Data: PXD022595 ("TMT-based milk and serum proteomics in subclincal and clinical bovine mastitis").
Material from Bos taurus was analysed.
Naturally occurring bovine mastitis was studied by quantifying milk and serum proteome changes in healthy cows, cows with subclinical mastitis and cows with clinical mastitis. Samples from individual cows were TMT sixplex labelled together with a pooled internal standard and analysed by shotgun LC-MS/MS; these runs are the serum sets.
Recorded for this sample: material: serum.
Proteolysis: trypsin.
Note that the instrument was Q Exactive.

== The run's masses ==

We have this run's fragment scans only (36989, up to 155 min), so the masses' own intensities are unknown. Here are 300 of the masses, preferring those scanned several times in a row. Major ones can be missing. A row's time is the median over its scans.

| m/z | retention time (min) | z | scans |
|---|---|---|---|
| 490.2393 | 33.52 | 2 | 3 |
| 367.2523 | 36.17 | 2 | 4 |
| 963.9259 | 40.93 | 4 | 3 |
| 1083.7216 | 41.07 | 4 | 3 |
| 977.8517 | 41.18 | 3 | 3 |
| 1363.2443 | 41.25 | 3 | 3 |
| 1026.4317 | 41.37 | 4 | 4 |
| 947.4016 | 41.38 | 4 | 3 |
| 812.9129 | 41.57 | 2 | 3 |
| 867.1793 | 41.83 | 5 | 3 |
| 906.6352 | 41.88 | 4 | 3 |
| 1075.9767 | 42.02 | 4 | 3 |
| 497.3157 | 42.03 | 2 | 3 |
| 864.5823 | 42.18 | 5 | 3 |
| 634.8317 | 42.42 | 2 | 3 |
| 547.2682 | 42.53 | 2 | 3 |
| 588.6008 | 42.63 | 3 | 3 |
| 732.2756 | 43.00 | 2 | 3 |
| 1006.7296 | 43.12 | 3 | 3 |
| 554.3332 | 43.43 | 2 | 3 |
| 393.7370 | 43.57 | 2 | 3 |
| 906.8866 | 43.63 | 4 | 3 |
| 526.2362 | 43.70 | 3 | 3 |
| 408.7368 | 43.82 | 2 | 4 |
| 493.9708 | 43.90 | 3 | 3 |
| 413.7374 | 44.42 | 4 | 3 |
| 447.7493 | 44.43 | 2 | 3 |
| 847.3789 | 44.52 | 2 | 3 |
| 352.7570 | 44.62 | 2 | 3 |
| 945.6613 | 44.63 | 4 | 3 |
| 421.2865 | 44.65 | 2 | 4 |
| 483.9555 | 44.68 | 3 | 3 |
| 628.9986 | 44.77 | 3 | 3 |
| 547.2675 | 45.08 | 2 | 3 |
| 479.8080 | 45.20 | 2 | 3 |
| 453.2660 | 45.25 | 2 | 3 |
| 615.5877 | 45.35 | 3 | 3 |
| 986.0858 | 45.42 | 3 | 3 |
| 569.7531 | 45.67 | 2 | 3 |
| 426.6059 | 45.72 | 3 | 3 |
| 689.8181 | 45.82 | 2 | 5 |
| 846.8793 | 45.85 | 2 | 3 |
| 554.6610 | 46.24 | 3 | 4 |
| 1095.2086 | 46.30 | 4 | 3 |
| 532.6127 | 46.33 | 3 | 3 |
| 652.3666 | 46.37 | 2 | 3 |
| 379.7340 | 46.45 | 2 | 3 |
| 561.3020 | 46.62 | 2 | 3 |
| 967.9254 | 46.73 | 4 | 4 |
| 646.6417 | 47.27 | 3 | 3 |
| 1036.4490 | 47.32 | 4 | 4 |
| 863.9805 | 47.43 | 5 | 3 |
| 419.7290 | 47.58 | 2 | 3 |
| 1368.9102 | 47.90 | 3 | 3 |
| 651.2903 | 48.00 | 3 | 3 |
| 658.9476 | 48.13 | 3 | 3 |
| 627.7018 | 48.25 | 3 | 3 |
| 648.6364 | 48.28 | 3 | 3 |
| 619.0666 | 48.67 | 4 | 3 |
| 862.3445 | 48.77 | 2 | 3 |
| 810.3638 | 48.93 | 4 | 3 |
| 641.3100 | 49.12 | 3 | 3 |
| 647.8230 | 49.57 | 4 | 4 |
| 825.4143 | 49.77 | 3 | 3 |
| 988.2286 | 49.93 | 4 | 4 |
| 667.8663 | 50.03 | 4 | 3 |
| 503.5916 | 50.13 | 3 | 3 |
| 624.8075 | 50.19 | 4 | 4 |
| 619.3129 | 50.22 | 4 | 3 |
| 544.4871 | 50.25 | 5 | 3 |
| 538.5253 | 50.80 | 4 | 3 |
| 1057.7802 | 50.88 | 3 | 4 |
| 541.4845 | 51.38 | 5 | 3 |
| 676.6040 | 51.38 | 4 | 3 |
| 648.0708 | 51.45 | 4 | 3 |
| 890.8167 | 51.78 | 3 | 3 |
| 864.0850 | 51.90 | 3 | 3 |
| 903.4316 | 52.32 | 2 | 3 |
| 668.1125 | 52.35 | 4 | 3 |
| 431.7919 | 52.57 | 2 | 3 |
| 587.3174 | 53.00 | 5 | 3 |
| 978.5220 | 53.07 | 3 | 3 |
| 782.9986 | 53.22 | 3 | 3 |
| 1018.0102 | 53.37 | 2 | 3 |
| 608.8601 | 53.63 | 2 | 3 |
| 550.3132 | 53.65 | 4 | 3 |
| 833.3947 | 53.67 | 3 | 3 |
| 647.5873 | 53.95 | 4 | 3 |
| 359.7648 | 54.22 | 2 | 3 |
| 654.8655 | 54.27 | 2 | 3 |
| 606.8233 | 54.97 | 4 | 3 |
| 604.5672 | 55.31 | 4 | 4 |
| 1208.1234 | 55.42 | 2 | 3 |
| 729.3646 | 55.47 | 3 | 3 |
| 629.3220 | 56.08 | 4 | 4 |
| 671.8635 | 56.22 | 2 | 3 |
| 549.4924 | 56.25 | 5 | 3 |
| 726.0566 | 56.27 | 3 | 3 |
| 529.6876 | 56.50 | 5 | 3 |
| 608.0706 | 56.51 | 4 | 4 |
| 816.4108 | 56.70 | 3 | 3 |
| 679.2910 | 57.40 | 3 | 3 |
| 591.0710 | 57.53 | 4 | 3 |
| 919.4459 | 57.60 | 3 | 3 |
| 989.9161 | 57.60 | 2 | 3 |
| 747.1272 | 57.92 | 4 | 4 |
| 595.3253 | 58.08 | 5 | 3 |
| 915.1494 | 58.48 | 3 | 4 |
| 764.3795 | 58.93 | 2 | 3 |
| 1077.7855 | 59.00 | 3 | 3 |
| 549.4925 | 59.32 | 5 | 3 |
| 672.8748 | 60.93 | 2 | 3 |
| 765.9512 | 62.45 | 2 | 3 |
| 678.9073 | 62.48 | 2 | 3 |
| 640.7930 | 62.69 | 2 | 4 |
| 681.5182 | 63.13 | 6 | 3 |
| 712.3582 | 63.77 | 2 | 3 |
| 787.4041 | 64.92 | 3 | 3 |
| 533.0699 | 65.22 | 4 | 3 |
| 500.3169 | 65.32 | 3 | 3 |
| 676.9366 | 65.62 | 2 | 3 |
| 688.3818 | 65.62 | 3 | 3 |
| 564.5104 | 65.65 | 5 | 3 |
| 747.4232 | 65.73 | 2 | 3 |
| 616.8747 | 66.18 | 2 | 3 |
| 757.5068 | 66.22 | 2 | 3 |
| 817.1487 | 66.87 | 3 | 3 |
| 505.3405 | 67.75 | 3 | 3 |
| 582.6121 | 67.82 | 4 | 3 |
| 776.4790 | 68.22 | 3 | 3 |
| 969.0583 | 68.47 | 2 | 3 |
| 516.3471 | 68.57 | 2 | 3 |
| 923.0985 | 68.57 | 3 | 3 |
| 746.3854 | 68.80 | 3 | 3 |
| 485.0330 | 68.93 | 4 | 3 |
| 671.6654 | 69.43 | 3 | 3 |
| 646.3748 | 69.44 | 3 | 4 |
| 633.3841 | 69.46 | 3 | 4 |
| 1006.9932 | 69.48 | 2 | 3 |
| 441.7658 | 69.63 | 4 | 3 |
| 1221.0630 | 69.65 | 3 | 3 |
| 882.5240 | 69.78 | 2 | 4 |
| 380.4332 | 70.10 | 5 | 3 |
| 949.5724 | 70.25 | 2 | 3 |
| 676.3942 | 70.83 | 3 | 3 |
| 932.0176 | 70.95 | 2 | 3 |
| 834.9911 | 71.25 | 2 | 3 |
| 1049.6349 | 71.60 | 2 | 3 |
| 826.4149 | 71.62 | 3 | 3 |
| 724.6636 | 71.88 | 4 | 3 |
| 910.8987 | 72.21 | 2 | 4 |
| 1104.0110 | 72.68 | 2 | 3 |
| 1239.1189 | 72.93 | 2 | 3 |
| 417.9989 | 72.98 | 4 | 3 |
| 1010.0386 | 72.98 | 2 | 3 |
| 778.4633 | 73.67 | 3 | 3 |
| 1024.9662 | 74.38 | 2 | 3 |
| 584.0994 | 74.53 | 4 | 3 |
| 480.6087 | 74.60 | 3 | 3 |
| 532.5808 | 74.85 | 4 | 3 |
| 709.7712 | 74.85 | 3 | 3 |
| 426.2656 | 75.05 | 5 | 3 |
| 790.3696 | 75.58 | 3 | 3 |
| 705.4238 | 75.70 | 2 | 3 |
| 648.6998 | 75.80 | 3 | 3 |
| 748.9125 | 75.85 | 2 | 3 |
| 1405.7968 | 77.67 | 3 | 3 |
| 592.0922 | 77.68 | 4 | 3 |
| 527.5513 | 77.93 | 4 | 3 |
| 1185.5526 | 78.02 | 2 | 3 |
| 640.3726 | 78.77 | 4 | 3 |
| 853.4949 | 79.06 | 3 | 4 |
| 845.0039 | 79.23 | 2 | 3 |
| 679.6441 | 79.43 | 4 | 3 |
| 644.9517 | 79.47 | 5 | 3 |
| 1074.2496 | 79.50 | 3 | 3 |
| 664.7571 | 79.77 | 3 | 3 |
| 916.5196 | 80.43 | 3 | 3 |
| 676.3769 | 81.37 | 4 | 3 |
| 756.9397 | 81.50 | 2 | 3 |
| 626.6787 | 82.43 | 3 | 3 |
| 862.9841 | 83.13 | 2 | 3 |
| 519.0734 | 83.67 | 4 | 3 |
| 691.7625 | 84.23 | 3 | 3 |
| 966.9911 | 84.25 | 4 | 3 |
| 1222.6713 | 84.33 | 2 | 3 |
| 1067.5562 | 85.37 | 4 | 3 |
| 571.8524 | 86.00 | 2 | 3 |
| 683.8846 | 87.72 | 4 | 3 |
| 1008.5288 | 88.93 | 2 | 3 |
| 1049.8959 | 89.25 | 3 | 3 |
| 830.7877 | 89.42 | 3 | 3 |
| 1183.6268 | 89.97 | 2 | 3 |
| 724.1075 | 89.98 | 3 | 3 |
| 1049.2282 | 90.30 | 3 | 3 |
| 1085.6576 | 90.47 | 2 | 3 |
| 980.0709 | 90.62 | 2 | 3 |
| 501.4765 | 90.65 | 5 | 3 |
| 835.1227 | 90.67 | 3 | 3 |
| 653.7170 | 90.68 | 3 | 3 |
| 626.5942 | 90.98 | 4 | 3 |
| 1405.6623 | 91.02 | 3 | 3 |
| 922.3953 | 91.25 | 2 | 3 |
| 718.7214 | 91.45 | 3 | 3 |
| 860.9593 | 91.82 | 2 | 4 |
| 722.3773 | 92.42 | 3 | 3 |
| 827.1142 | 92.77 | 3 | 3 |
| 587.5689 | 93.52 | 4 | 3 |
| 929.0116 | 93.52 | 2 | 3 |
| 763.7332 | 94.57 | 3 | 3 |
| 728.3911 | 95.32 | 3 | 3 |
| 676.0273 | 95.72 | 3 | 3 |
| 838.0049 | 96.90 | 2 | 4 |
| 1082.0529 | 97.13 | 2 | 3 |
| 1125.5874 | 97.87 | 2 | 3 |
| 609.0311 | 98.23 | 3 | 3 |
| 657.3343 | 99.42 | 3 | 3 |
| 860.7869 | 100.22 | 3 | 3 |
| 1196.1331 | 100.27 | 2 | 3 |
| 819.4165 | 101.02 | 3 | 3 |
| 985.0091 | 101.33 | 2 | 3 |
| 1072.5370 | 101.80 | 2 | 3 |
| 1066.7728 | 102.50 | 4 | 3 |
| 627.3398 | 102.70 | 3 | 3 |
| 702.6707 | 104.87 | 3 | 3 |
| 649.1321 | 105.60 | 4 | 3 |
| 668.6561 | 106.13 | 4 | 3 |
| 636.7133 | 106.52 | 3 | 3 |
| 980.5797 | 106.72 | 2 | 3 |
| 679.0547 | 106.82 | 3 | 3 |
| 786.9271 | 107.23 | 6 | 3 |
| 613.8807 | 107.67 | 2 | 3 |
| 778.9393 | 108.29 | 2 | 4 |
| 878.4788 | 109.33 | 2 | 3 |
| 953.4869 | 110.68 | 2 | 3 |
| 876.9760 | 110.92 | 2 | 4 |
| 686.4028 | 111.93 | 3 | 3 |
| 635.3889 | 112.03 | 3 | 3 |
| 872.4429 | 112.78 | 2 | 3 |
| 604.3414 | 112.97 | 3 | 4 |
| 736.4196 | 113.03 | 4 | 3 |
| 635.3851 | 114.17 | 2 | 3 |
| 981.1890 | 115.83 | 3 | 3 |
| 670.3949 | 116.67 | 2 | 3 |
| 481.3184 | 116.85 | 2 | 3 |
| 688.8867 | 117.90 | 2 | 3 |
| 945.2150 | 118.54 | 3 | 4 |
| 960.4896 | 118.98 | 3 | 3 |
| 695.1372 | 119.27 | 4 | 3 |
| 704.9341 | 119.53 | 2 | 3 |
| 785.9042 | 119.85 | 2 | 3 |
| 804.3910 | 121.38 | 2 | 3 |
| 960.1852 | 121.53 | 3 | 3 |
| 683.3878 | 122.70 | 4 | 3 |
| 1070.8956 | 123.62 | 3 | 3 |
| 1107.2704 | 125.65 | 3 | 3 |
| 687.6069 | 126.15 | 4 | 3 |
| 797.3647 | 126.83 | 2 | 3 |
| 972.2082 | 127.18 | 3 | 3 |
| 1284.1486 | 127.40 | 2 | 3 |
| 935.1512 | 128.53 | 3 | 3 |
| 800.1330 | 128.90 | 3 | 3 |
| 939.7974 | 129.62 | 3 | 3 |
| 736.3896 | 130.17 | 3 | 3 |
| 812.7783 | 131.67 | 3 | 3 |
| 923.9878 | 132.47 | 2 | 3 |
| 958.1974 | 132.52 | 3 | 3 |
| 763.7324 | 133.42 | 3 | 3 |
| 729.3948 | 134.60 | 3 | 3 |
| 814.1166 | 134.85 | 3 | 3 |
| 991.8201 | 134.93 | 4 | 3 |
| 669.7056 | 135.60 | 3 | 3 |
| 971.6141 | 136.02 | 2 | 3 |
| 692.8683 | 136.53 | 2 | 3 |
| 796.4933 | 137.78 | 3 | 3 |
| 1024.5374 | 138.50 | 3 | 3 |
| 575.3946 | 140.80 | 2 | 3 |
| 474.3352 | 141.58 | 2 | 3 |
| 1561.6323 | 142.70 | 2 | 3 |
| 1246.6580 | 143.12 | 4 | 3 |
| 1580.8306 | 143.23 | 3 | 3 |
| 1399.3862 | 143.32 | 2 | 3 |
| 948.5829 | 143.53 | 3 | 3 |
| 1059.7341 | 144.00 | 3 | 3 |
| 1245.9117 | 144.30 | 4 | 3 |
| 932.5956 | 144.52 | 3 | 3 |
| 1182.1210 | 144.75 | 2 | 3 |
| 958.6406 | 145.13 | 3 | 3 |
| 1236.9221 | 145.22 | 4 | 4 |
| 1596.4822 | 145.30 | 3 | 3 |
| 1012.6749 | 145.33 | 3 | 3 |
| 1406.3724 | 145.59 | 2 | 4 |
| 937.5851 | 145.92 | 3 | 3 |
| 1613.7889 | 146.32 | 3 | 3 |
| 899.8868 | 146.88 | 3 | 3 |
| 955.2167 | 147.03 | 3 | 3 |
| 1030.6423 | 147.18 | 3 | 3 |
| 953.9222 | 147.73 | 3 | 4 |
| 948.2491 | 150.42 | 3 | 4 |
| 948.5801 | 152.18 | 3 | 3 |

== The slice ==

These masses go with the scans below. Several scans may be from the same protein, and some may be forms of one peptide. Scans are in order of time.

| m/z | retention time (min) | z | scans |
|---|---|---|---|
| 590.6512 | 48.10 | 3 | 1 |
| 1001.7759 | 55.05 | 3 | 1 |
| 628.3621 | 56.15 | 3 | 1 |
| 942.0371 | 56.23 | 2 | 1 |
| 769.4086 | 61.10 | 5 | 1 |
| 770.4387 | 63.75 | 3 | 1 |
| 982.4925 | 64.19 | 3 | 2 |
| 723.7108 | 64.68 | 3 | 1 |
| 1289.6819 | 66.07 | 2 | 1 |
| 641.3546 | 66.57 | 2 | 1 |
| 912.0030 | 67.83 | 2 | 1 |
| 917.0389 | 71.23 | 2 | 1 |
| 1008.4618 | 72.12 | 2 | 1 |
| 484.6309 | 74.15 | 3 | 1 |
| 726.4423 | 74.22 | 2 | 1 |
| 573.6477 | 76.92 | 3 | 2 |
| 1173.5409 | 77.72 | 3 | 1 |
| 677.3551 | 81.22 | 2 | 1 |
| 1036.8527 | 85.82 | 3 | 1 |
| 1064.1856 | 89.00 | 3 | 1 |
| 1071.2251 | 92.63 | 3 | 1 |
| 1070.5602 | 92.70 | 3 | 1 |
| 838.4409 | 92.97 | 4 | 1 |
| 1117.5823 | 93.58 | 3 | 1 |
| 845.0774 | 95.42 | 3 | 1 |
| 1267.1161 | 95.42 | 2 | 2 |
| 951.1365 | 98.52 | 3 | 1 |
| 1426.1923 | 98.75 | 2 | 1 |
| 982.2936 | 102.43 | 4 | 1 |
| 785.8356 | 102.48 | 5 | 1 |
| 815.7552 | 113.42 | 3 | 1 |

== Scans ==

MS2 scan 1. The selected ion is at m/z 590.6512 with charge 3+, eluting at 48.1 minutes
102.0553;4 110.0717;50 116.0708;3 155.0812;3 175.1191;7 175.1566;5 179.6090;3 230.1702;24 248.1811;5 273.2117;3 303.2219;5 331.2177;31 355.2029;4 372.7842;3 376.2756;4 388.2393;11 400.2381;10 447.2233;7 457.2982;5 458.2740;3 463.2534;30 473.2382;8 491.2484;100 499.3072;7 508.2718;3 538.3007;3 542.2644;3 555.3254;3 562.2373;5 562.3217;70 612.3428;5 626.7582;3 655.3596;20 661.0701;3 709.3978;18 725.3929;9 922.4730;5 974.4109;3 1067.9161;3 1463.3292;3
Top hit: unassigned

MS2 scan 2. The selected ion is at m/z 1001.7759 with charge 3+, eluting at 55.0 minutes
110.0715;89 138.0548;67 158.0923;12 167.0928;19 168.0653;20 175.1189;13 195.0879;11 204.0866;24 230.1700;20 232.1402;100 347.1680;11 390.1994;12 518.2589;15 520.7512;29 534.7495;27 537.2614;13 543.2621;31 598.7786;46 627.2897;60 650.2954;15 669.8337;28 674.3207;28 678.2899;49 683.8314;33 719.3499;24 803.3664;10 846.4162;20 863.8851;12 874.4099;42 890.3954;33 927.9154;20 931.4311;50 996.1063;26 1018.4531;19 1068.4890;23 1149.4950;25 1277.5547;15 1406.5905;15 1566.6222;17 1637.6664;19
Top hit: [+229.1629]-C[+57.0215]QC[+57.0215]PVGHQGLAC[+57.0215]EQMQSEGAQADGR
P(correct): 99%
Identified fragments: imm H at 110.0715 | y1-NH3 at 158.0923 | internal-GH-CO at 167.0928 | y1 at 175.1189 | internal-GH at 195.0879 | whole tag at 230.1700 | y2 at 232.1402 | y3 at 347.1680 | b1 at 390.1994 | b2 at 518.2589 | b7++ at 534.7495 | b8++ at 598.7786 | b9++ at 627.2897 | a3 at 650.2954 | y7 at 674.3207 | b3 at 678.2899 | b10++ at 683.8314 | b11++ at 719.3499 | y8 at 803.3664 | a5 at 846.4162 | b13++ at 863.8851 | b5 at 874.4099 | y9 at 890.3954 | b14++ at 927.9154 | b6 at 931.4311 | parent-NH3+++ at 996.1063 | y10 at 1018.4531 | b7 at 1068.4890 | y11 at 1149.4950 | y12 at 1277.5547 | y13 at 1406.5905 | y14 at 1566.6222 | y15 at 1637.6664

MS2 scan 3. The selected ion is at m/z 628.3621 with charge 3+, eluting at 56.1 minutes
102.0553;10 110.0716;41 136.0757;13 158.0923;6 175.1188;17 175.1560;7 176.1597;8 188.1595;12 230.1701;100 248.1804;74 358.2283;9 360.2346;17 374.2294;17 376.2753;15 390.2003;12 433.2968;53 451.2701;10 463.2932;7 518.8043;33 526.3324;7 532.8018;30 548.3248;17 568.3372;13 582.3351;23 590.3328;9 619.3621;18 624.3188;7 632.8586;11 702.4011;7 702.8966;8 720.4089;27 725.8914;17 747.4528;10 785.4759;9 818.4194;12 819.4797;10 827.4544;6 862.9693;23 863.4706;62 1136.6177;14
Top hit: [+229.1629]-C[+57.0215]K[+229.1629]PGYVTADGK[+229.1629]
P(correct): 99%
Identified fragments: imm Y at 136.0757 | whole tag at 230.1701 | b2++ at 374.2294 | y1 at 376.2753 | b1 at 390.2003 | y2 at 433.2968 | b4++ at 451.2701 | b5++ at 532.8018 | y3 at 548.3248 | b6++ at 582.3351 | y4 at 619.3621 | b7++ at 632.8586 | y5-H2O at 702.4011 | y5 at 720.4089 | b9++ at 725.8914 | b2 at 747.4528 | y6 at 819.4797 | y9 at 1136.6177

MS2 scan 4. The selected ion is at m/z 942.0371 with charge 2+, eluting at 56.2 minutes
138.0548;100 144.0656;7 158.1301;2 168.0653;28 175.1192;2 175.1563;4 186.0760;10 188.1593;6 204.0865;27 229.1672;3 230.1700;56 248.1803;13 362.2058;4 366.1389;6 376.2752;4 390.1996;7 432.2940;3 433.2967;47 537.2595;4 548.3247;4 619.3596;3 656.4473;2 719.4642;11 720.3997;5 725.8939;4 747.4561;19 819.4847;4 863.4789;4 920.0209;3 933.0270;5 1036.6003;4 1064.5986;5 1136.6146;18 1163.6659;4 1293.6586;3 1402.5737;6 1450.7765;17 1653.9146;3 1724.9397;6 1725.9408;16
The same neutral mass as scan 3, at another charge and at about the same time. Shared peaks include scan 3's b9++, y1, y2, y3, y4, y5, y6 and y9.
Top hit: [+229.1629]-C[+57.0215]K[+229.1629]PGYVTADGK[+229.1629]
P(correct): 99%
Identified fragments: whole tag at 230.1700 | a1 at 362.2058 | y1 at 376.2752 | b1 at 390.1996 | y2 at 433.2967 | y3 at 548.3247 | y4 at 619.3596 | a2 at 719.4642 | y5 at 720.3997 | b9++ at 725.8939 | b2 at 747.4561 | y6 at 819.4847 | parent-H2O++ at 933.0270 | a5 at 1036.6003 | b5 at 1064.5986 | y9 at 1136.6146 | b6 at 1163.6659 | b9 at 1450.7765

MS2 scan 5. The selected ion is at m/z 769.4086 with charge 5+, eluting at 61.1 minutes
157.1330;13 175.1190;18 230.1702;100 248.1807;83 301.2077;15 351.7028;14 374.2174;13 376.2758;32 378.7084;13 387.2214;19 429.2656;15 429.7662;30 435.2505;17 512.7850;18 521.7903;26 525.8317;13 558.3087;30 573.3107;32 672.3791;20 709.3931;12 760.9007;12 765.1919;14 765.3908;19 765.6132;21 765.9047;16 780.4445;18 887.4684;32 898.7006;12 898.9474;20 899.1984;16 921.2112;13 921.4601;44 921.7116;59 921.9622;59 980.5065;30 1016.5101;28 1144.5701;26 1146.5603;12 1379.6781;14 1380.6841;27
Top hit: no confident match

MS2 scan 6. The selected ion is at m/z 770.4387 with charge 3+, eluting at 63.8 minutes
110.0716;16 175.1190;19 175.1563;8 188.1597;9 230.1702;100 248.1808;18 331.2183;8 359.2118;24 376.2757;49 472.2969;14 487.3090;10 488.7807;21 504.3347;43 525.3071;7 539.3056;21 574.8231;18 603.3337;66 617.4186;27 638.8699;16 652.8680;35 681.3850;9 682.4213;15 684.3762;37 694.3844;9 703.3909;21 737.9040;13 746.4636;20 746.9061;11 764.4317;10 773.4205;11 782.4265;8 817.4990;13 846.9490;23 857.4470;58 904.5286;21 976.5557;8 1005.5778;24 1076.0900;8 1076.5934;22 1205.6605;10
Top hit: [+229.1629]-EK[+229.1629]METAGVTSAEIQK[+229.1629]
P(correct): 99%
Identified fragments: whole tag at 230.1702 | a1 at 331.2183 | b1 at 359.2118 | y1 at 376.2757 | y2-NH3 at 487.3090 | b4++ at 488.7807 | y2 at 504.3347 | b5++ at 539.3056 | b6++ at 574.8231 | b7++ at 603.3337 | y3 at 617.4186 | b8++ at 652.8680 | b9-H2O++ at 694.3844 | b9++ at 703.3909 | b10-H2O++ at 737.9040 | y4 at 746.4636 | b10++ at 746.9061 | parent-H2O+++ at 764.4317 | b11-H2O++ at 773.4205 | b11++ at 782.4265 | y5 at 817.4990 | b12++ at 846.9490 | y6 at 904.5286 | b4 at 976.5557 | y7 at 1005.5778 | b7 at 1205.6605

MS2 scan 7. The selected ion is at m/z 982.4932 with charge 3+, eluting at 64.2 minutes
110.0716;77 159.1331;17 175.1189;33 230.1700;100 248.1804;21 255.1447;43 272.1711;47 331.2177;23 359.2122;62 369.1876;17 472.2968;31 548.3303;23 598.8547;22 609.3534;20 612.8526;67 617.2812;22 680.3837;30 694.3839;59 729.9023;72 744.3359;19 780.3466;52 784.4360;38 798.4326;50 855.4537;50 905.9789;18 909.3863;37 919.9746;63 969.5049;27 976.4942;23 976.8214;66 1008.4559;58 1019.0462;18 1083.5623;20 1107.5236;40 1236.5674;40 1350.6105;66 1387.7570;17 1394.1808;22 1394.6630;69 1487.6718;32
Top hit: [+229.1629]-EIHK[+229.1629]EEYAHNEVVEYAC[+57.0215]NPR
P(correct): 99%
Identified fragments: imm H at 110.0716 | y1 at 175.1189 | whole tag at 230.1700 | y2-NH3 at 255.1447 | y2 at 272.1711 | a1 at 331.2177 | b1 at 359.2122 | y3-NH3 at 369.1876 | b2 at 472.2968 | b5++ at 548.3303 | b3 at 609.3534 | b6++ at 612.8526 | y5 at 617.2812 | b7++ at 694.3839 | b8++ at 729.9023 | y12++ at 744.3359 | y6 at 780.3466 | b9++ at 798.4326 | b10++ at 855.4537 | y7 at 909.3863 | b11++ at 919.9746 | b12++ at 969.5049 | parent-H2O+++ at 976.4942 | parent-NH3+++ at 976.8214 | y8 at 1008.4559 | b13++ at 1019.0462 | b14++ at 1083.5623 | y9 at 1107.5236 | y10 at 1236.5674 | y11 at 1350.6105 | b7 at 1387.7570 | y12 at 1487.6718

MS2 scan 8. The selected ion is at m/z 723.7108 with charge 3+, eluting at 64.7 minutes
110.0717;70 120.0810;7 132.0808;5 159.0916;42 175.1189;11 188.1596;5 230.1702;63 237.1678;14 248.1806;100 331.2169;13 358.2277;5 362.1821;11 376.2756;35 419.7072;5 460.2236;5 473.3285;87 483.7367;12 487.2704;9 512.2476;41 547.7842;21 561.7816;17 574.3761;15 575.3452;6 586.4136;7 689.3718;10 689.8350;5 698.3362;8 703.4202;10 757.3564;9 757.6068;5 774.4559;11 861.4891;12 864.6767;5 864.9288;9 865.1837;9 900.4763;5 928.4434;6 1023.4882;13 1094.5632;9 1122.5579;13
Top hit: [+229.1629]-Q[-17.0265]IHC[+57.0215]SAGGVWSAETPK[+229.1629]
P(correct): 30%
Identified fragments: imm H at 110.0717 | imm W at 159.0916 | whole tag at 230.1702 | y2++ at 237.1678 | y1 at 376.2756 | b5++ at 419.7072 | y2 at 473.3285 | b7++ at 483.7367 | b8++ at 512.2476 | b9++ at 561.7816 | y3 at 574.3761 | b11++ at 698.3362 | y4 at 703.4202 | y5 at 774.4559 | y6 at 861.4891 | b8 at 1023.4882 | a9 at 1094.5632 | b9 at 1122.5579

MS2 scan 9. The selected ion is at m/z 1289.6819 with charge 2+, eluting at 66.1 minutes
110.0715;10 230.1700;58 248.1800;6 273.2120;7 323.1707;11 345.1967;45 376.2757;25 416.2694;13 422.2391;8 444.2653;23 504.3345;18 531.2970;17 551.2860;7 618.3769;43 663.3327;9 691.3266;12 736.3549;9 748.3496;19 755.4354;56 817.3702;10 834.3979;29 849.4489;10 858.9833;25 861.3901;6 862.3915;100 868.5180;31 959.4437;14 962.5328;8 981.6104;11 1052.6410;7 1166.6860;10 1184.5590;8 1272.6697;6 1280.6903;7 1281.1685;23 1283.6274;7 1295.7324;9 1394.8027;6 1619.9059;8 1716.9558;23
Top hit: [+229.1629]-DVSC[+57.0215]GNPPQVENAIIHNQK[+229.1629]
P(correct): 99%
Identified fragments: imm H at 110.0715 | whole tag at 230.1700 | internal-PPQ at 323.1707 | b1 at 345.1967 | y1 at 376.2757 | a2 at 416.2694 | internal-PPQV at 422.2391 | b2 at 444.2653 | y2 at 504.3345 | b3 at 531.2970 | internal-PPQVE at 551.2860 | y3 at 618.3769 | a4 at 663.3327 | b4 at 691.3266 | b5 at 748.3496 | y4 at 755.4354 | a6 at 834.3979 | y13++ at 858.9833 | b6 at 862.3915 | y5 at 868.5180 | b7 at 959.4437 | y6 at 981.6104 | y7 at 1052.6410 | y8 at 1166.6860 | b9 at 1184.5590 | parent-NH3++ at 1281.1685 | b10 at 1283.6274 | y9 at 1295.7324 | y10 at 1394.8027 | y12 at 1619.9059 | y13 at 1716.9558

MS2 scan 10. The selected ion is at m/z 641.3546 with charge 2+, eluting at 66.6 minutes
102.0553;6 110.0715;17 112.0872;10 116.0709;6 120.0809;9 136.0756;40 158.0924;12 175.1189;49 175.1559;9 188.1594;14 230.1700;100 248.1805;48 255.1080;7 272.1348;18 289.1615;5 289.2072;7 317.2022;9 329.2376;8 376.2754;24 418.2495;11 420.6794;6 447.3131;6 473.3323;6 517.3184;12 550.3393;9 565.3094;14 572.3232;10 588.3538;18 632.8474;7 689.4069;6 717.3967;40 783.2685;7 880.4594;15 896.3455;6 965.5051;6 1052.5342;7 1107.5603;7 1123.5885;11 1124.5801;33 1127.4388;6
Top hit: [+229.1629]-STVAEYLNR
P(correct): 99%
Identified fragments: imm E at 102.0553 | imm R-NH3 at 112.0872 | imm Y at 136.0756 | y1-NH3 at 158.0924 | y1 at 175.1189 | whole tag at 230.1700 | y2-NH3 at 272.1348 | y2 at 289.1615 | a1 at 289.2072 | b1 at 317.2022 | b2 at 418.2495 | b3 at 517.3184 | y4 at 565.3094 | b4 at 588.3538 | a5 at 689.4069 | b5 at 717.3967 | b6 at 880.4594 | y8 at 965.5051

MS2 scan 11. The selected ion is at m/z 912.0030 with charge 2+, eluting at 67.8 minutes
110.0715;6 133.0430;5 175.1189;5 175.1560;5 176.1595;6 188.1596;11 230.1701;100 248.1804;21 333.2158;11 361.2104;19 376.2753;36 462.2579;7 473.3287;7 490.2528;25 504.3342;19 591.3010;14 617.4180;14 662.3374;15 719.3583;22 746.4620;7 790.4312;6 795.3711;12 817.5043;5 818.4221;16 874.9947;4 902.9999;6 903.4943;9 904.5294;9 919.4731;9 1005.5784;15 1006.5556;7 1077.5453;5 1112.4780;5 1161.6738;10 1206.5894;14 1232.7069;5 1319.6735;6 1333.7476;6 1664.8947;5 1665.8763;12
Compared with scan 6, this peptide measures about 486.30 Da lighter. Recurring here: that scan's y1, y2, y3, y4, y5, y6 and y7. Moved by the same mass: scan 6's b4 to 490.2528 (b2 here), b7 to 719.3583 (b5 here).
Top hit: [+229.1629]-METAGVTSAEIQK[+229.1629]
P(correct): 99%
Identified fragments: whole tag at 230.1701 | a1 at 333.2158 | b1 at 361.2104 | y1 at 376.2753 | a2 at 462.2579 | b2 at 490.2528 | y2 at 504.3342 | b3 at 591.3010 | y3 at 617.4180 | b4 at 662.3374 | b5 at 719.3583 | y4 at 746.4620 | a6 at 790.4312 | y5 at 817.5043 | b6 at 818.4221 | parent-H2O++ at 902.9999 | parent-NH3++ at 903.4943 | y6 at 904.5294 | b7 at 919.4731 | y7 at 1005.5784 | b9 at 1077.5453 | y9 at 1161.6738 | b10 at 1206.5894 | y10 at 1232.7069 | b11 at 1319.6735 | y11 at 1333.7476

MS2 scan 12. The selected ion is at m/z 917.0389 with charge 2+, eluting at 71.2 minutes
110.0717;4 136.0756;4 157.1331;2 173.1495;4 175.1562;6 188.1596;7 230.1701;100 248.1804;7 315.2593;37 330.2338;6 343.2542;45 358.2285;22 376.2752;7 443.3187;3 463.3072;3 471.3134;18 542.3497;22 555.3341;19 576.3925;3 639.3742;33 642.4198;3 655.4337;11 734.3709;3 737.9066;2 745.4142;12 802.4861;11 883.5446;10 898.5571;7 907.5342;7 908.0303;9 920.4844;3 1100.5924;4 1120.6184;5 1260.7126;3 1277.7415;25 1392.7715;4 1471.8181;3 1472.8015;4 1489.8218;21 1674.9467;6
Top hit: [+229.1629]-IPN[+0.9840]GVYRPELSK[+229.1629] isolated at M+1
P(correct): 90%
Identified fragments: imm Y at 136.0756 | whole tag at 230.1701 | a1 at 315.2593 | b1 at 343.2542 | y1 at 376.2752 | y2 at 463.3072 | b3 at 555.3341 | y3 at 576.3925 | y9++ at 639.3742 | y11++ at 745.4142 | y5 at 802.4861 | parent-H2O++ at 907.5342 | parent-NH3++ at 908.0303 | y9-NH3 at 1260.7126 | y9 at 1277.7415 | y10 at 1392.7715 | y11-H2O at 1471.8181 | y11-NH3 at 1472.8015 | y11 at 1489.8218

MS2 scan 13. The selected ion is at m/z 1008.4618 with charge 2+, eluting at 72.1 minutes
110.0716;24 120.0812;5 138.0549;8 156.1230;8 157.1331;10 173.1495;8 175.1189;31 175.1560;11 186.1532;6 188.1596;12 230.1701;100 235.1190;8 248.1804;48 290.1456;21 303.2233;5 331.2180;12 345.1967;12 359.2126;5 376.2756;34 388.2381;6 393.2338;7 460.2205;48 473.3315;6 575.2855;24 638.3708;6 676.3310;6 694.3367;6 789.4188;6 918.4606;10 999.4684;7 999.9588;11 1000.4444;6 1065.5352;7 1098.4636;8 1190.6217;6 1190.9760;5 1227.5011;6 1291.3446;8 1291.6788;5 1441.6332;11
Top hit: [+229.1629]-TEDTIEFMC[+57.0215]QHGYR
P(correct): 99%
Identified fragments: imm H at 110.0716 | imm F at 120.0812 | y1 at 175.1189 | whole tag at 230.1701 | a1 at 303.2233 | b1 at 331.2180 | b3 at 575.2855 | b4 at 676.3310 | b5 at 789.4188 | b6 at 918.4606 | b7 at 1065.5352 | y8 at 1098.4636 | y9 at 1227.5011 | y11 at 1441.6332

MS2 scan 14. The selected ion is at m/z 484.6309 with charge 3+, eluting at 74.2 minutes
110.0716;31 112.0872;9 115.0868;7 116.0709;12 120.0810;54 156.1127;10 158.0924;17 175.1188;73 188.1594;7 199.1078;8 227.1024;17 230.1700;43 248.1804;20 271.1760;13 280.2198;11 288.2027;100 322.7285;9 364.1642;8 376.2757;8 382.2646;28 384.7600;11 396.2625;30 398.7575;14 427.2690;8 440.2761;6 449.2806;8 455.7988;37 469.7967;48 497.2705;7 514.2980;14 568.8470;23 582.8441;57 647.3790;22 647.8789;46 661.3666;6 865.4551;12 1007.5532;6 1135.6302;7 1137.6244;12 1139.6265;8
Top hit: [+229.1629]-K[+229.1629]GFFPEIR
P(correct): 99%
Identified fragments: imm R-NH3 at 112.0872 | imm F at 120.0810 | y1-NH3 at 158.0924 | y1 at 175.1188 | internal-PE-CO at 199.1078 | internal-PE at 227.1024 | whole tag at 230.1700 | y2-NH3 at 271.1760 | y2 at 288.2027 | b2++ at 322.7285 | b3++ at 396.2625 | b4++ at 469.7967 | y4-NH3 at 497.2705 | y4 at 514.2980 | b6++ at 582.8441 | y5 at 661.3666 | y7 at 865.4551

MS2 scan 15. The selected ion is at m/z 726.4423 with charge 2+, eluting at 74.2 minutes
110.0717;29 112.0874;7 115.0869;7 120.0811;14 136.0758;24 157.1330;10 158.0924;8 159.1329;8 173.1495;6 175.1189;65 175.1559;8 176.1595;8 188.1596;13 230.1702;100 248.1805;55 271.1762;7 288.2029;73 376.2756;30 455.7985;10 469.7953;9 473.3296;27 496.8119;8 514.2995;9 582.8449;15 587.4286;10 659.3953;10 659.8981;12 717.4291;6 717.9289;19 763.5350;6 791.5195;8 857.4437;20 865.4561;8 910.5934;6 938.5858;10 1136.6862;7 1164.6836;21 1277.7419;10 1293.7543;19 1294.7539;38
The same neutral mass as scan 14, at another charge and at about the same time. Shared peaks include scan 14's b4++, b6++, y1, y2, y4 and y7.
Top hit: [+229.1629]-K[+229.1629]GFFPEIR
P(correct): 99%
Identified fragments: imm R-NH3 at 112.0874 | imm F at 120.0811 | y1-NH3 at 158.0924 | y1 at 175.1189 | whole tag at 230.1702 | y2-NH3 at 271.1762 | y2 at 288.2029 | b4++ at 469.7953 | y4 at 514.2995 | b6++ at 582.8449 | b1 at 587.4286 | parent-NH3++ at 717.9289 | b3 at 791.5195 | y7 at 865.4561 | a4 at 910.5934 | b4 at 938.5858 | a6 at 1136.6862 | b6 at 1164.6836

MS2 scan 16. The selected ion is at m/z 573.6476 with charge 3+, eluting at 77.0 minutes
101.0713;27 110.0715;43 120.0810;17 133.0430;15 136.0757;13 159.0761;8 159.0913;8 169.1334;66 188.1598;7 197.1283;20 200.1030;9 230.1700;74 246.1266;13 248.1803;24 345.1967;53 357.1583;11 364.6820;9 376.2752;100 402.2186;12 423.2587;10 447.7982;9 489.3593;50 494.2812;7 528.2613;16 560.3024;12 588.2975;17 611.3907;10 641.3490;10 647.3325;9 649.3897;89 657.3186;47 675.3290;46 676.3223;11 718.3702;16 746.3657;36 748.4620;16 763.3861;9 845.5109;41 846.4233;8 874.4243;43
Top hit: [+229.1629]-N[+0.9840]GWSAQPVC[+57.0215]IK[+229.1629]
P(correct): 99%
Identified fragments: imm Q at 101.0713 | imm C(cam) at 133.0430 | internal-SA at 159.0761 | imm W at 159.0913 | internal-PV-CO at 169.1334 | internal-PV at 197.1283 | internal-AQ at 200.1030 | whole tag at 230.1700 | b1 at 345.1967 | internal-PVC[+57.0215] at 357.1583 | y1 at 376.2752 | b2 at 402.2186 | y5++ at 423.2587 | y2 at 489.3593 | a3 at 560.3024 | b3 at 588.2975 | a4 at 647.3325 | y3 at 649.3897 | b4-H2O at 657.3186 | b4 at 675.3290 | a5 at 718.3702 | b5 at 746.3657 | y4 at 748.4620 | y5 at 845.5109 | b6 at 874.4243

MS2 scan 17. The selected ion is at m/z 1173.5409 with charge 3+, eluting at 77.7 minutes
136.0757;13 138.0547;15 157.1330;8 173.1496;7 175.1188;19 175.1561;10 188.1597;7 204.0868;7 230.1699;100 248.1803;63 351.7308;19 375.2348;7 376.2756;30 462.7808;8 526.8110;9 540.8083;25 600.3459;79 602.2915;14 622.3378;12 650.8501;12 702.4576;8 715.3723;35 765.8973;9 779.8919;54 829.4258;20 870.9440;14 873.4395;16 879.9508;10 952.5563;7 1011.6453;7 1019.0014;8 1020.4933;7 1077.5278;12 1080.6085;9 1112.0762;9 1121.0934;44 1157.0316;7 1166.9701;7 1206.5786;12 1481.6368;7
Top hit: [+229.1629]-K[+229.1629]DSYQYGEEVTYDC[+57.0215]DEGFGTDGPASIR isolated at M+1
P(correct): 99%
Identified fragments: imm Y at 136.0757 | y1 at 175.1188 | whole tag at 230.1699 | b2++ at 351.7308 | y3 at 375.2348 | b5++ at 540.8083 | y6 at 600.3459 | b6++ at 622.3378 | b7++ at 650.8501 | b2 at 702.4576 | y7 at 715.3723 | b9++ at 779.8919 | b10++ at 829.4258 | b11-H2O++ at 870.9440 | y9 at 873.4395 | b11++ at 879.9508 | b4 at 952.5563 | b13++ at 1019.0014 | y11 at 1077.5278 | b5 at 1080.6085 | y12 at 1206.5786 | y14 at 1481.6368

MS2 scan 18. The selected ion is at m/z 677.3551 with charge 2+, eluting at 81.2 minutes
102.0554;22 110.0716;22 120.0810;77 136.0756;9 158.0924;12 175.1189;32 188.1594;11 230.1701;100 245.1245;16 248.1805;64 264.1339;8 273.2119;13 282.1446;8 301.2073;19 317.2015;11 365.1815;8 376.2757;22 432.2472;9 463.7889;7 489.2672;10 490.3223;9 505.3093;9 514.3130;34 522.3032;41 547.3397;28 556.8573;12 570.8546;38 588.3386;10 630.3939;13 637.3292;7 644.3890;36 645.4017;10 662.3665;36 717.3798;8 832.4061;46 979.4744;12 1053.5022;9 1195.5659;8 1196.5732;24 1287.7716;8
Top hit: [+229.1629]-AMGVEDFISR
P(correct): 99%
Identified fragments: imm E at 102.0554 | imm F at 120.0810 | y1-NH3 at 158.0924 | y1 at 175.1189 | whole tag at 230.1701 | y2-NH3 at 245.1245 | a1 at 273.2119 | b1 at 301.2073 | b2 at 432.2472 | b3 at 489.2672 | y4 at 522.3032 | b4 at 588.3386 | y5 at 637.3292 | b5 at 717.3798 | b6 at 832.4061 | b7 at 979.4744 | y9 at 1053.5022

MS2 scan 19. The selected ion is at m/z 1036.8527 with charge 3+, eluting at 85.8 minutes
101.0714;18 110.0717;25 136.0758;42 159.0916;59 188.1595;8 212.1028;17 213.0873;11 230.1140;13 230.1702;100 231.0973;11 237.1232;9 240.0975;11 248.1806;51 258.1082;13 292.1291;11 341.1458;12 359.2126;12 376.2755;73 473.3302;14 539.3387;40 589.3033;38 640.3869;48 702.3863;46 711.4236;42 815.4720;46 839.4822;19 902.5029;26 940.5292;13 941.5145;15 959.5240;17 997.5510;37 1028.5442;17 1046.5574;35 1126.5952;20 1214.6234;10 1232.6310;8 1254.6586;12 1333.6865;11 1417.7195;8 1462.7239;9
Top hit: [+229.1629]-ETEILSGSWTEQTYQEGTQATYK[+229.1629]
P(correct): 99%
Identified fragments: imm Q at 101.0714 | imm Y at 136.0758 | imm W at 159.0916 | internal-QT-H2O at 212.1028 | internal-TE-H2O at 213.0873 | internal-QT at 230.1140 | whole tag at 230.1702 | internal-TE at 231.0973 | internal-EQ-H2O at 240.0975 | internal-EQ at 258.1082 | internal-YQ at 292.1291 | b1 at 359.2126 | y1 at 376.2755 | y2 at 539.3387 | b3 at 589.3033 | y3 at 640.3869 | b4 at 702.3863 | y4 at 711.4236 | b5 at 815.4720 | y5 at 839.4822 | b6 at 902.5029 | y6 at 940.5292 | b7-H2O at 941.5145 | b7 at 959.5240 | y7 at 997.5510 | b8-H2O at 1028.5442 | b8 at 1046.5574 | y8 at 1126.5952 | b9-H2O at 1214.6234 | b9 at 1232.6310 | y9 at 1254.6586 | b10 at 1333.6865 | y10 at 1417.7195 | b11 at 1462.7239

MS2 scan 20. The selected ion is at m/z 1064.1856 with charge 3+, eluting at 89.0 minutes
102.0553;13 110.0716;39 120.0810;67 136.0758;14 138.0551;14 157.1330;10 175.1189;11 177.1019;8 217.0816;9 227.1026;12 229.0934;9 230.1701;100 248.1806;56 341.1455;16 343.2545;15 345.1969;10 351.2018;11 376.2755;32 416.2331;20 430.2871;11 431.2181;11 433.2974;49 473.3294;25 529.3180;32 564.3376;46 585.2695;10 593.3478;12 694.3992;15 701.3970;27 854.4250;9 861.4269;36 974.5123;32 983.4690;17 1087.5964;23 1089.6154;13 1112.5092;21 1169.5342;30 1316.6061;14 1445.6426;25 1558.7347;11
Top hit: [+229.1629]-LSYTC[+57.0215]EEGFEISENNVIIC[+57.0215]HMGK[+229.1629] isolated at M+2
P(correct): 55%
Next best: [+229.1629]-LSYTC[+57.0215]EEGFEISEN[+0.9840]NVIIC[+57.0215]HMGK[+229.1629] isolated at M+1 (25%); [+229.1629]-LSYTC[+57.0215]EEGFEISENN[+0.9840]VIIC[+57.0215]HMGK[+229.1629] isolated at M+1 (15%)
The 1 Da shift has two readings: isotope or deamidation.
Identified fragments, taking the likeliest candidate: imm E at 102.0553 | imm H at 110.0716 | imm F at 120.0810 | imm Y at 136.0758 | internal-SE at 217.0816 | internal-NN at 229.0934 | whole tag at 230.1701 | b1 at 343.2545 | y4++ at 351.2018 | y1 at 376.2755 | b2 at 430.2871 | y5++ at 431.2181 | y2 at 433.2974 | y3 at 564.3376 | b3 at 593.3478 | b4 at 694.3992 | y4 at 701.3970 | b5 at 854.4250 | y5 at 861.4269 | y6 at 974.5123 | b6 at 983.4690 | y7 at 1087.5964 | b7 at 1112.5092 | b8 at 1169.5342 | b9 at 1316.6061 | b10 at 1445.6426 | b11 at 1558.7347

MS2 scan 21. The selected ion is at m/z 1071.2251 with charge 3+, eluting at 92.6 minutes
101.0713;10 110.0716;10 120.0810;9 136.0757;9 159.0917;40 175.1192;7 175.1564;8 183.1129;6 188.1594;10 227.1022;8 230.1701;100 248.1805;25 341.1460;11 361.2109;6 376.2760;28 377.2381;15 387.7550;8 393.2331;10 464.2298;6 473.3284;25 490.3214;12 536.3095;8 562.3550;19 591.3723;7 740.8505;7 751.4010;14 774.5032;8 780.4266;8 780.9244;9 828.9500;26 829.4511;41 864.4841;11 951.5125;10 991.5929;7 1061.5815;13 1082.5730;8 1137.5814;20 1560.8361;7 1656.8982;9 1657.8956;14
Top hit: [+229.1629]-FITC[+57.0215]ISGEWTQPPQC[+57.0215]IATDELRK[+229.1629] isolated at M+3
P(correct): 95%
Identified fragments: imm Q at 101.0713 | imm F at 120.0810 | imm W at 159.0917 | whole tag at 230.1701 | y1 at 376.2760 | b1 at 377.2381 | y4++ at 387.7550 | b2 at 490.3214 | b3 at 591.3723 | b4 at 751.4010 | y4 at 774.5032 | y11++ at 780.4266 | y11++ isotope at 780.9244 | y12++ at 828.9500 | y12++ isotope at 829.4511 | b5 at 864.4841 | b6 at 951.5125 | b8 at 1137.5814 | y12 at 1656.8982 | y12 isotope at 1657.8956

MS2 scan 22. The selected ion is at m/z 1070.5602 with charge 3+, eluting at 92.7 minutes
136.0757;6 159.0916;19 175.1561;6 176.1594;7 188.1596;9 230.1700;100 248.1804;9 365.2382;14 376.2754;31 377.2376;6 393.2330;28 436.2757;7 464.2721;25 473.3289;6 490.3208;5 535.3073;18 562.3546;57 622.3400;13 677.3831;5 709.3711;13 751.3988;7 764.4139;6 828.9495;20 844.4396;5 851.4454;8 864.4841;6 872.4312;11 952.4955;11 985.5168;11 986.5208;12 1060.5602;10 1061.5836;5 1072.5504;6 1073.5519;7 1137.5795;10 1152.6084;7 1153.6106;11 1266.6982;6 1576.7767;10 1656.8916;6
Top hit: [+229.1629]-FITC[+57.0215]ISGEWTQPPQC[+57.0215]IATDELRK[+229.1629] isolated at M+1
P(correct): 90%
Identified fragments: imm W at 159.0916 | whole tag at 230.1700 | y1 at 376.2754 | b1 at 377.2376 | b2 at 490.3208 | b4 at 751.3988 | y12++ at 828.9495 | b5 at 864.4841 | b8 at 1137.5795 | y12 at 1656.8916

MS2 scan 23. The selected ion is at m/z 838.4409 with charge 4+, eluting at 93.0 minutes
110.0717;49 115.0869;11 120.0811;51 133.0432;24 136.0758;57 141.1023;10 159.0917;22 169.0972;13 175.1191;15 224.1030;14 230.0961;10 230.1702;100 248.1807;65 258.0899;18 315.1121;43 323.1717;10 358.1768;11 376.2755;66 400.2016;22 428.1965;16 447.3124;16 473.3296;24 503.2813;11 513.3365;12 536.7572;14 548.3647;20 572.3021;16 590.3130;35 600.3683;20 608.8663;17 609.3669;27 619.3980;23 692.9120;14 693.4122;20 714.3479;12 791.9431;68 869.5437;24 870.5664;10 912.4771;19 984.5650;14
Top hit: [+229.1629]-WSSPPQC[+57.0215]VGLPC[+57.0215]GLPPYIQN[+0.9840]GVISHK[+229.1629]
P(correct): 90%
Identified fragments: imm H at 110.0717 | imm C(cam) at 133.0432 | imm Y at 136.0758 | imm W at 159.0917 | whole tag at 230.1702 | internal-PC[+57.0215]G at 315.1121 | internal-PPQ at 323.1717 | internal-PPY at 358.1768 | y1 at 376.2755 | internal-GLPC[+57.0215] at 428.1965 | b2 at 503.2813 | y2 at 513.3365 | b3-H2O at 572.3021 | b3 at 590.3130 | y3 at 600.3683 | internal-PPYIQN[+0.9840] at 714.3479 | y12++ at 791.9431 | y6 at 869.5437 | b6 at 912.4771 | y7 at 984.5650

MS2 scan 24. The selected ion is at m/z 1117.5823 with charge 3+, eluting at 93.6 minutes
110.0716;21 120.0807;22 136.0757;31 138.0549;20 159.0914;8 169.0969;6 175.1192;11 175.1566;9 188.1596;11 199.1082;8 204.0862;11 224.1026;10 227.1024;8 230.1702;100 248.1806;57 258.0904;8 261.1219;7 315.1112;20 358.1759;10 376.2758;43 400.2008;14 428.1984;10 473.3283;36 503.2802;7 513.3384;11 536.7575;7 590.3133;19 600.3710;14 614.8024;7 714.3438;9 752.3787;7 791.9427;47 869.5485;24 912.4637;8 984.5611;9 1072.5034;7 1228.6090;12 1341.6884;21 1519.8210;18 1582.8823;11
Same neutral mass as scan 23, at another charge. Recurring here: scan 23's b3, b6, y1, y2, y3, y6, y7 and y12++.
Top hit: [+229.1629]-WSSPPQC[+57.0215]VGLPC[+57.0215]GLPPYIQN[+0.9840]GVISHK[+229.1629]
P(correct): 90%
Identified fragments: imm H at 110.0716 | imm Y at 136.0757 | imm W at 159.0914 | whole tag at 230.1702 | internal-PC[+57.0215] at 258.0904 | internal-PY at 261.1219 | internal-PC[+57.0215]G at 315.1112 | internal-PPY at 358.1759 | y1 at 376.2758 | internal-GLPC[+57.0215] at 428.1984 | b2 at 503.2802 | y2 at 513.3384 | b3 at 590.3133 | y3 at 600.3710 | internal-PPYIQN[+0.9840] at 714.3438 | y12++ at 791.9427 | y6 at 869.5485 | b6 at 912.4637 | y7 at 984.5611 | b7 at 1072.5034 | b9 at 1228.6090 | b10 at 1341.6884 | y12 at 1582.8823

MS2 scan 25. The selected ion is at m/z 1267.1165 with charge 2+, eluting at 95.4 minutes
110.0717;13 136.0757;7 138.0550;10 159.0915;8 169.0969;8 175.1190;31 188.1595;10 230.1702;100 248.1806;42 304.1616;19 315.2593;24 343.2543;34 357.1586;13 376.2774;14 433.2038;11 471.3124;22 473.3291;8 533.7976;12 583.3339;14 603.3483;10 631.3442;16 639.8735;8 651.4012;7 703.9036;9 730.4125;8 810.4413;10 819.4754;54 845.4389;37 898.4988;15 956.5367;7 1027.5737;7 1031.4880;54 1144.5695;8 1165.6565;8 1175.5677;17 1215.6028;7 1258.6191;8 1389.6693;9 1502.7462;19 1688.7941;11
Top hit: [+229.1629]-IQC[+57.0215]VDGEWTALPVC[+57.0215]IEEER
P(correct): 99%
Identified fragments: imm W at 159.0915 | y1 at 175.1190 | whole tag at 230.1702 | y2 at 304.1616 | a1 at 315.2593 | b1 at 343.2543 | internal-PVC[+57.0215] at 357.1586 | y3 at 433.2038 | b2 at 471.3124 | a3 at 603.3483 | b3 at 631.3442 | b4 at 730.4125 | b5 at 845.4389 | y9 at 1144.5695 | y10 at 1215.6028 | b10 at 1389.6693 | b11 at 1502.7462 | y14 at 1688.7941

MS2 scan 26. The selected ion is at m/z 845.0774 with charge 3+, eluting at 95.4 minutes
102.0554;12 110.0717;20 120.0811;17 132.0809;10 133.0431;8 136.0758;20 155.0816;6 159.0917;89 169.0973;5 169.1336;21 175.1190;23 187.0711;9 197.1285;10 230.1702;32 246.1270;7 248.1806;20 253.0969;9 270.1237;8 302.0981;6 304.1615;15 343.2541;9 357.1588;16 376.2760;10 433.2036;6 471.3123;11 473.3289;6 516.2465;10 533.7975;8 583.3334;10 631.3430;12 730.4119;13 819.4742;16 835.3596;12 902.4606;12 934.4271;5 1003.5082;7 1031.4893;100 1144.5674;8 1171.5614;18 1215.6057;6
The same neutral mass as scan 25, in a different charge state and at about the same time. Shared peaks include that scan's b2, b3, b4, y1, y2, y3, y9 and y10.
Top hit: [+229.1629]-IQC[+57.0215]VDGEWTALPVC[+57.0215]IEEER
P(correct): 99%
Identified fragments: imm E at 102.0554 | imm C(cam) at 133.0431 | imm W at 159.0917 | internal-PV-CO at 169.1336 | y1 at 175.1190 | internal-GE at 187.0711 | internal-PV at 197.1285 | whole tag at 230.1702 | internal-DGE at 302.0981 | y2 at 304.1615 | b1 at 343.2541 | internal-PVC[+57.0215] at 357.1588 | y3 at 433.2036 | b2 at 471.3123 | y8++ at 516.2465 | b3 at 631.3430 | b4 at 730.4119 | y6 at 835.3596 | b6 at 902.4606 | y7 at 934.4271 | y9 at 1144.5674 | y10 at 1215.6057

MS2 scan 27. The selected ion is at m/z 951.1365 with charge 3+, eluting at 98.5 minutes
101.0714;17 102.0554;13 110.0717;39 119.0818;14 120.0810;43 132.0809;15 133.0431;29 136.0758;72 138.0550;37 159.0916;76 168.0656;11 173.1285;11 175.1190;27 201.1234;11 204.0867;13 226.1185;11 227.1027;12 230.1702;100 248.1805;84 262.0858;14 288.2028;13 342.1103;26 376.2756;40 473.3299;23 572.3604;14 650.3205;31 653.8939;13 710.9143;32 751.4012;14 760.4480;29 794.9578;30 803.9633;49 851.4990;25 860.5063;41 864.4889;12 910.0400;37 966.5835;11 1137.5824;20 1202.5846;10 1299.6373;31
Top hit: [+229.1629]-FITC[+57.0215]ISGEWTQPPQC[+57.0215]IATDELR
P(correct): 90%
Identified fragments: imm Q at 101.0714 | imm E at 102.0554 | imm F at 120.0810 | imm C(cam) at 133.0431 | imm W at 159.0916 | y1 at 175.1190 | whole tag at 230.1702 | y2 at 288.2028 | y11++ at 650.3205 | b4 at 751.4012 | b5 at 864.4889 | b8 at 1137.5824 | y10 at 1202.5846 | y11 at 1299.6373

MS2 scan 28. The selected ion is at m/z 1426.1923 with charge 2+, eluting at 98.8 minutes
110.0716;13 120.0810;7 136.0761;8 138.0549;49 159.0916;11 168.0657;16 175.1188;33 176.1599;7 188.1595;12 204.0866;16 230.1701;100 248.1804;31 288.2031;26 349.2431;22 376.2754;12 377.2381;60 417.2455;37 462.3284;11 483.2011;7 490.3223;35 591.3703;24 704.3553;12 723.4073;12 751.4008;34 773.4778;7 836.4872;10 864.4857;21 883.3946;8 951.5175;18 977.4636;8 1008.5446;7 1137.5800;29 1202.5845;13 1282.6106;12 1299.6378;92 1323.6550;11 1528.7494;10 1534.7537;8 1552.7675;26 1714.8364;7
Same neutral mass as scan 27, in a different charge state and at about the same time. Recurring here: that scan's b4, b5, b8, y1, y2, y10 and y11.
Top hit: [+229.1629]-FITC[+57.0215]ISGEWTQPPQC[+57.0215]IATDELR
P(correct): 90%
Identified fragments: imm F at 120.0810 | imm W at 159.0916 | y1 at 175.1188 | whole tag at 230.1701 | y2 at 288.2031 | a1 at 349.2431 | b1 at 377.2381 | y3 at 417.2455 | a2 at 462.3284 | internal-PPQC[+57.0215] at 483.2011 | b2 at 490.3223 | b3 at 591.3703 | y6 at 704.3553 | a4 at 723.4073 | b4 at 751.4008 | a5 at 836.4872 | b5 at 864.4857 | b6 at 951.5175 | y8 at 977.4636 | b7 at 1008.5446 | b8 at 1137.5800 | y10 at 1202.5845 | y11-NH3 at 1282.6106 | y11 at 1299.6378 | b9 at 1323.6550 | y13 at 1528.7494 | b11-H2O at 1534.7537 | b11 at 1552.7675 | y14 at 1714.8364

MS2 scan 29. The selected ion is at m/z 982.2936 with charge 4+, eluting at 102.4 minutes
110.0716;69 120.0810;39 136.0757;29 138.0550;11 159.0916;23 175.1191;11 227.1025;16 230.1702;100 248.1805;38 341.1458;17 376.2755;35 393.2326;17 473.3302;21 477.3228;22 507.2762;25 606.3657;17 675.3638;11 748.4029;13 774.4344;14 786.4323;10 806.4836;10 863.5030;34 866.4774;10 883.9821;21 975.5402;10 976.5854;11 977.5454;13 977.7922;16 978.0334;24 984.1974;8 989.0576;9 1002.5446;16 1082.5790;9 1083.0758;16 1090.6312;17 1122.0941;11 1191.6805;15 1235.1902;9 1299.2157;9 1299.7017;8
Top hit: [+229.1629]-YNPAVIDFEMK[+229.1629]PIHEILQHTNLGSLETK[+229.1629] isolated at M+1
P(correct): 95%
Identified fragments: imm H at 110.0716 | imm F at 120.0810 | imm Y at 136.0757 | whole tag at 230.1702 | y1 at 376.2755 | b1 at 393.2326 | y2 at 477.3228 | b2 at 507.2762 | y3 at 606.3657 | b4 at 675.3638 | b15+++ at 748.4029 | b5 at 774.4344 | y5 at 806.4836 | y6 at 863.5030 | b18+++ at 866.4774 | b11++ at 883.9821 | y7 at 976.5854 | parent-H2O++++ at 977.5454 | parent-NH3++++ at 977.7922 | b13++ at 989.0576 | b7 at 1002.5446 | y8 at 1090.6312 | b15++ at 1122.0941 | y9 at 1191.6805 | b17++ at 1235.1902 | b18++ at 1299.2157

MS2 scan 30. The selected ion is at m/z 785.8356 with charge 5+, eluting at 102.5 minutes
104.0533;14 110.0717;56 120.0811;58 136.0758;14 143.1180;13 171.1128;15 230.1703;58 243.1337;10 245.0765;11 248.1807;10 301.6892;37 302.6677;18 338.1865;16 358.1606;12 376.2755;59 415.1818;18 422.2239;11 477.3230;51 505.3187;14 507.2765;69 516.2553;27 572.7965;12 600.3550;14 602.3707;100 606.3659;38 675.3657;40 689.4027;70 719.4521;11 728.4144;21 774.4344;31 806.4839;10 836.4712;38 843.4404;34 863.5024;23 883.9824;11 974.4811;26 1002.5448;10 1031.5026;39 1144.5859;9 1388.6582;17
Top hit: [+229.1629]-YNPAVIDFEMK[+229.1629]PIHEILQHTNLGSLETK[+229.1629]
P(correct): 90%
Identified fragments: imm M at 104.0533 | imm H at 110.0717 | imm F at 120.0811 | imm Y at 136.0758 | internal-AV-CO at 143.1180 | internal-AV at 171.1128 | whole tag at 230.1703 | internal-EI at 243.1337 | y1 at 376.2755 | y2 at 477.3230 | b2 at 507.2765 | y3 at 606.3659 | b4 at 675.3657 | y4 at 719.4521 | b5 at 774.4344 | y5 at 806.4839 | y6 at 863.5024 | b11++ at 883.9824 | b7 at 1002.5448

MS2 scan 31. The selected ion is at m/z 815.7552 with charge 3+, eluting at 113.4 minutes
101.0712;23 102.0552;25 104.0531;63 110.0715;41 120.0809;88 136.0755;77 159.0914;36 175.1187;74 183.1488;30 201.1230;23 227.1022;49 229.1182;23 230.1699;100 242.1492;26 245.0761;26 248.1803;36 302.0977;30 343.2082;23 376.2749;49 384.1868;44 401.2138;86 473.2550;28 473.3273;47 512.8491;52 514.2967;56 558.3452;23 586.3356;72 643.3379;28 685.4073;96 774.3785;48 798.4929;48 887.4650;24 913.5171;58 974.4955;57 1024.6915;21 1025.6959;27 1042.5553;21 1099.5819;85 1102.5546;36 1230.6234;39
Top hit: [+229.1629]-ENIVLDEGMLQSLMELPER
P(correct): 99%
Identified fragments: imm Q at 101.0712 | imm E at 102.0552 | imm M at 104.0531 | y1 at 175.1187 | internal-SL at 201.1230 | internal-PE at 227.1022 | internal-LD at 229.1182 | whole tag at 230.1699 | internal-LQ at 242.1492 | internal-DE at 245.0761 | internal-DEG at 302.0977 | y3-NH3 at 384.1868 | y3 at 401.2138 | b2 at 473.2550 | y4 at 514.2967 | a3 at 558.3452 | b3 at 586.3356 | y5 at 643.3379 | b4 at 685.4073 | y6 at 774.3785 | b5 at 798.4929 | y7 at 887.4650 | b6 at 913.5171 | y8 at 974.4955 | b7 at 1042.5553 | b8 at 1099.5819 | y9 at 1102.5546 | b9 at 1230.6234

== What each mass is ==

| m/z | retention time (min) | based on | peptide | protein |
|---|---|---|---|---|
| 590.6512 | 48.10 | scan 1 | unknown | - |
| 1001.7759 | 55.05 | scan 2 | [+229.1629]-C[+57.0215]QC[+57.0215]PVGHQGLAC[+57.0215]EQMQSEGAQADGR | C8A |
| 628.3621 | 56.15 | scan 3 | [+229.1629]-C[+57.0215]K[+229.1629]PGYVTADGK[+229.1629] | CFH |
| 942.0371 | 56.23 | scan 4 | [+229.1629]-C[+57.0215]K[+229.1629]PGYVTADGK[+229.1629] | CFH |
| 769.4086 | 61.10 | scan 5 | unknown | - |
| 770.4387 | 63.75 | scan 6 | [+229.1629]-EK[+229.1629]METAGVTSAEIQK[+229.1629] | C8A |
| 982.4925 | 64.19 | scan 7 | [+229.1629]-EIHK[+229.1629]EEYAHNEVVEYAC[+57.0215]NPR | CFH |
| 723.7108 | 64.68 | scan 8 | [+229.1629]-Q[-17.0265]IHC[+57.0215]SAGGVWSAETPK[+229.1629] (only a guess) | CFH, if the peptide is right |
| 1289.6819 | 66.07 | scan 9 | [+229.1629]-DVSC[+57.0215]GNPPQVENAIIHNQK[+229.1629] | CFH |
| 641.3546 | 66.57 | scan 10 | [+229.1629]-STVAEYLNR | AMY2A |
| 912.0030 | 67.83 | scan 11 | [+229.1629]-METAGVTSAEIQK[+229.1629] | C8A |
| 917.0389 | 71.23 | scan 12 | [+229.1629]-IPN[+0.9840]GVYRPELSK[+229.1629] isolated at M+1 | CFH |
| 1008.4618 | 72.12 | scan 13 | [+229.1629]-TEDTIEFMC[+57.0215]QHGYR | CFH |
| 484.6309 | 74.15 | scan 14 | [+229.1629]-K[+229.1629]GFFPEIR | CFH |
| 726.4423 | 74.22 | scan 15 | [+229.1629]-K[+229.1629]GFFPEIR | CFH |
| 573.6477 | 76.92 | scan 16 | [+229.1629]-N[+0.9840]GWSAQPVC[+57.0215]IK[+229.1629] | CFH |
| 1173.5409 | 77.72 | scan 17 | [+229.1629]-K[+229.1629]DSYQYGEEVTYDC[+57.0215]DEGFGTDGPASIR isolated at M+1 | a variant or close relative of CFH |
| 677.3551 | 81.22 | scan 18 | [+229.1629]-AMGVEDFISR | C8A |
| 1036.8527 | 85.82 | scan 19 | [+229.1629]-ETEILSGSWTEQTYQEGTQATYK[+229.1629] | CFH |
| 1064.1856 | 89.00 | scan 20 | [+229.1629]-LSYTC[+57.0215]EEGFEISENNVIIC[+57.0215]HMGK[+229.1629] isolated at M+2 (uncertain) | CFH |
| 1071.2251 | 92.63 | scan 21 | [+229.1629]-FITC[+57.0215]ISGEWTQPPQC[+57.0215]IATDELRK[+229.1629] isolated at M+3 | CFH |
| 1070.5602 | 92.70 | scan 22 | [+229.1629]-FITC[+57.0215]ISGEWTQPPQC[+57.0215]IATDELRK[+229.1629] isolated at M+1 | CFH |
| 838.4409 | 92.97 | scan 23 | [+229.1629]-WSSPPQC[+57.0215]VGLPC[+57.0215]GLPPYIQN[+0.9840]GVISHK[+229.1629] | a variant or close relative of CFH |
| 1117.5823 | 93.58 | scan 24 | [+229.1629]-WSSPPQC[+57.0215]VGLPC[+57.0215]GLPPYIQN[+0.9840]GVISHK[+229.1629] | a variant or close relative of CFH |
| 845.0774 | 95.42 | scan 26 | [+229.1629]-IQC[+57.0215]VDGEWTALPVC[+57.0215]IEEER | CFH |
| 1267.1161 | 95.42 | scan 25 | [+229.1629]-IQC[+57.0215]VDGEWTALPVC[+57.0215]IEEER | CFH |
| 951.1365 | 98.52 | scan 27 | [+229.1629]-FITC[+57.0215]ISGEWTQPPQC[+57.0215]IATDELR | CFH |
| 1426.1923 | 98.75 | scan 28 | [+229.1629]-FITC[+57.0215]ISGEWTQPPQC[+57.0215]IATDELR | CFH |
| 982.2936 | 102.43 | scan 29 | [+229.1629]-YNPAVIDFEMK[+229.1629]PIHEILQHTNLGSLETK[+229.1629] isolated at M+1 | C8A |
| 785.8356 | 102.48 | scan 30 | [+229.1629]-YNPAVIDFEMK[+229.1629]PIHEILQHTNLGSLETK[+229.1629] | C8A |
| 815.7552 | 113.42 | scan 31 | [+229.1629]-ENIVLDEGMLQSLMELPER | C8A |

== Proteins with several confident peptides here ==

- Scans 2, 6, 11, 18, 29, 30 and 31: 6 peptides of Complement component 8, alpha polypeptide (C8A, Q2KIH5). These scans cover residues 309-327, 363-377, 418-427, 457-484 and 522-546 of its 589 residues.
- Scans 3, 4, 7, 9, 12, 13, 14, 15, 16, 17, 19, 20, 21, 22, 23, 24, 25, 26, 27 and 28: 14 peptides of Complement factor H (CFH, Q28085) or of its close relatives. Scan 8 may belong here too.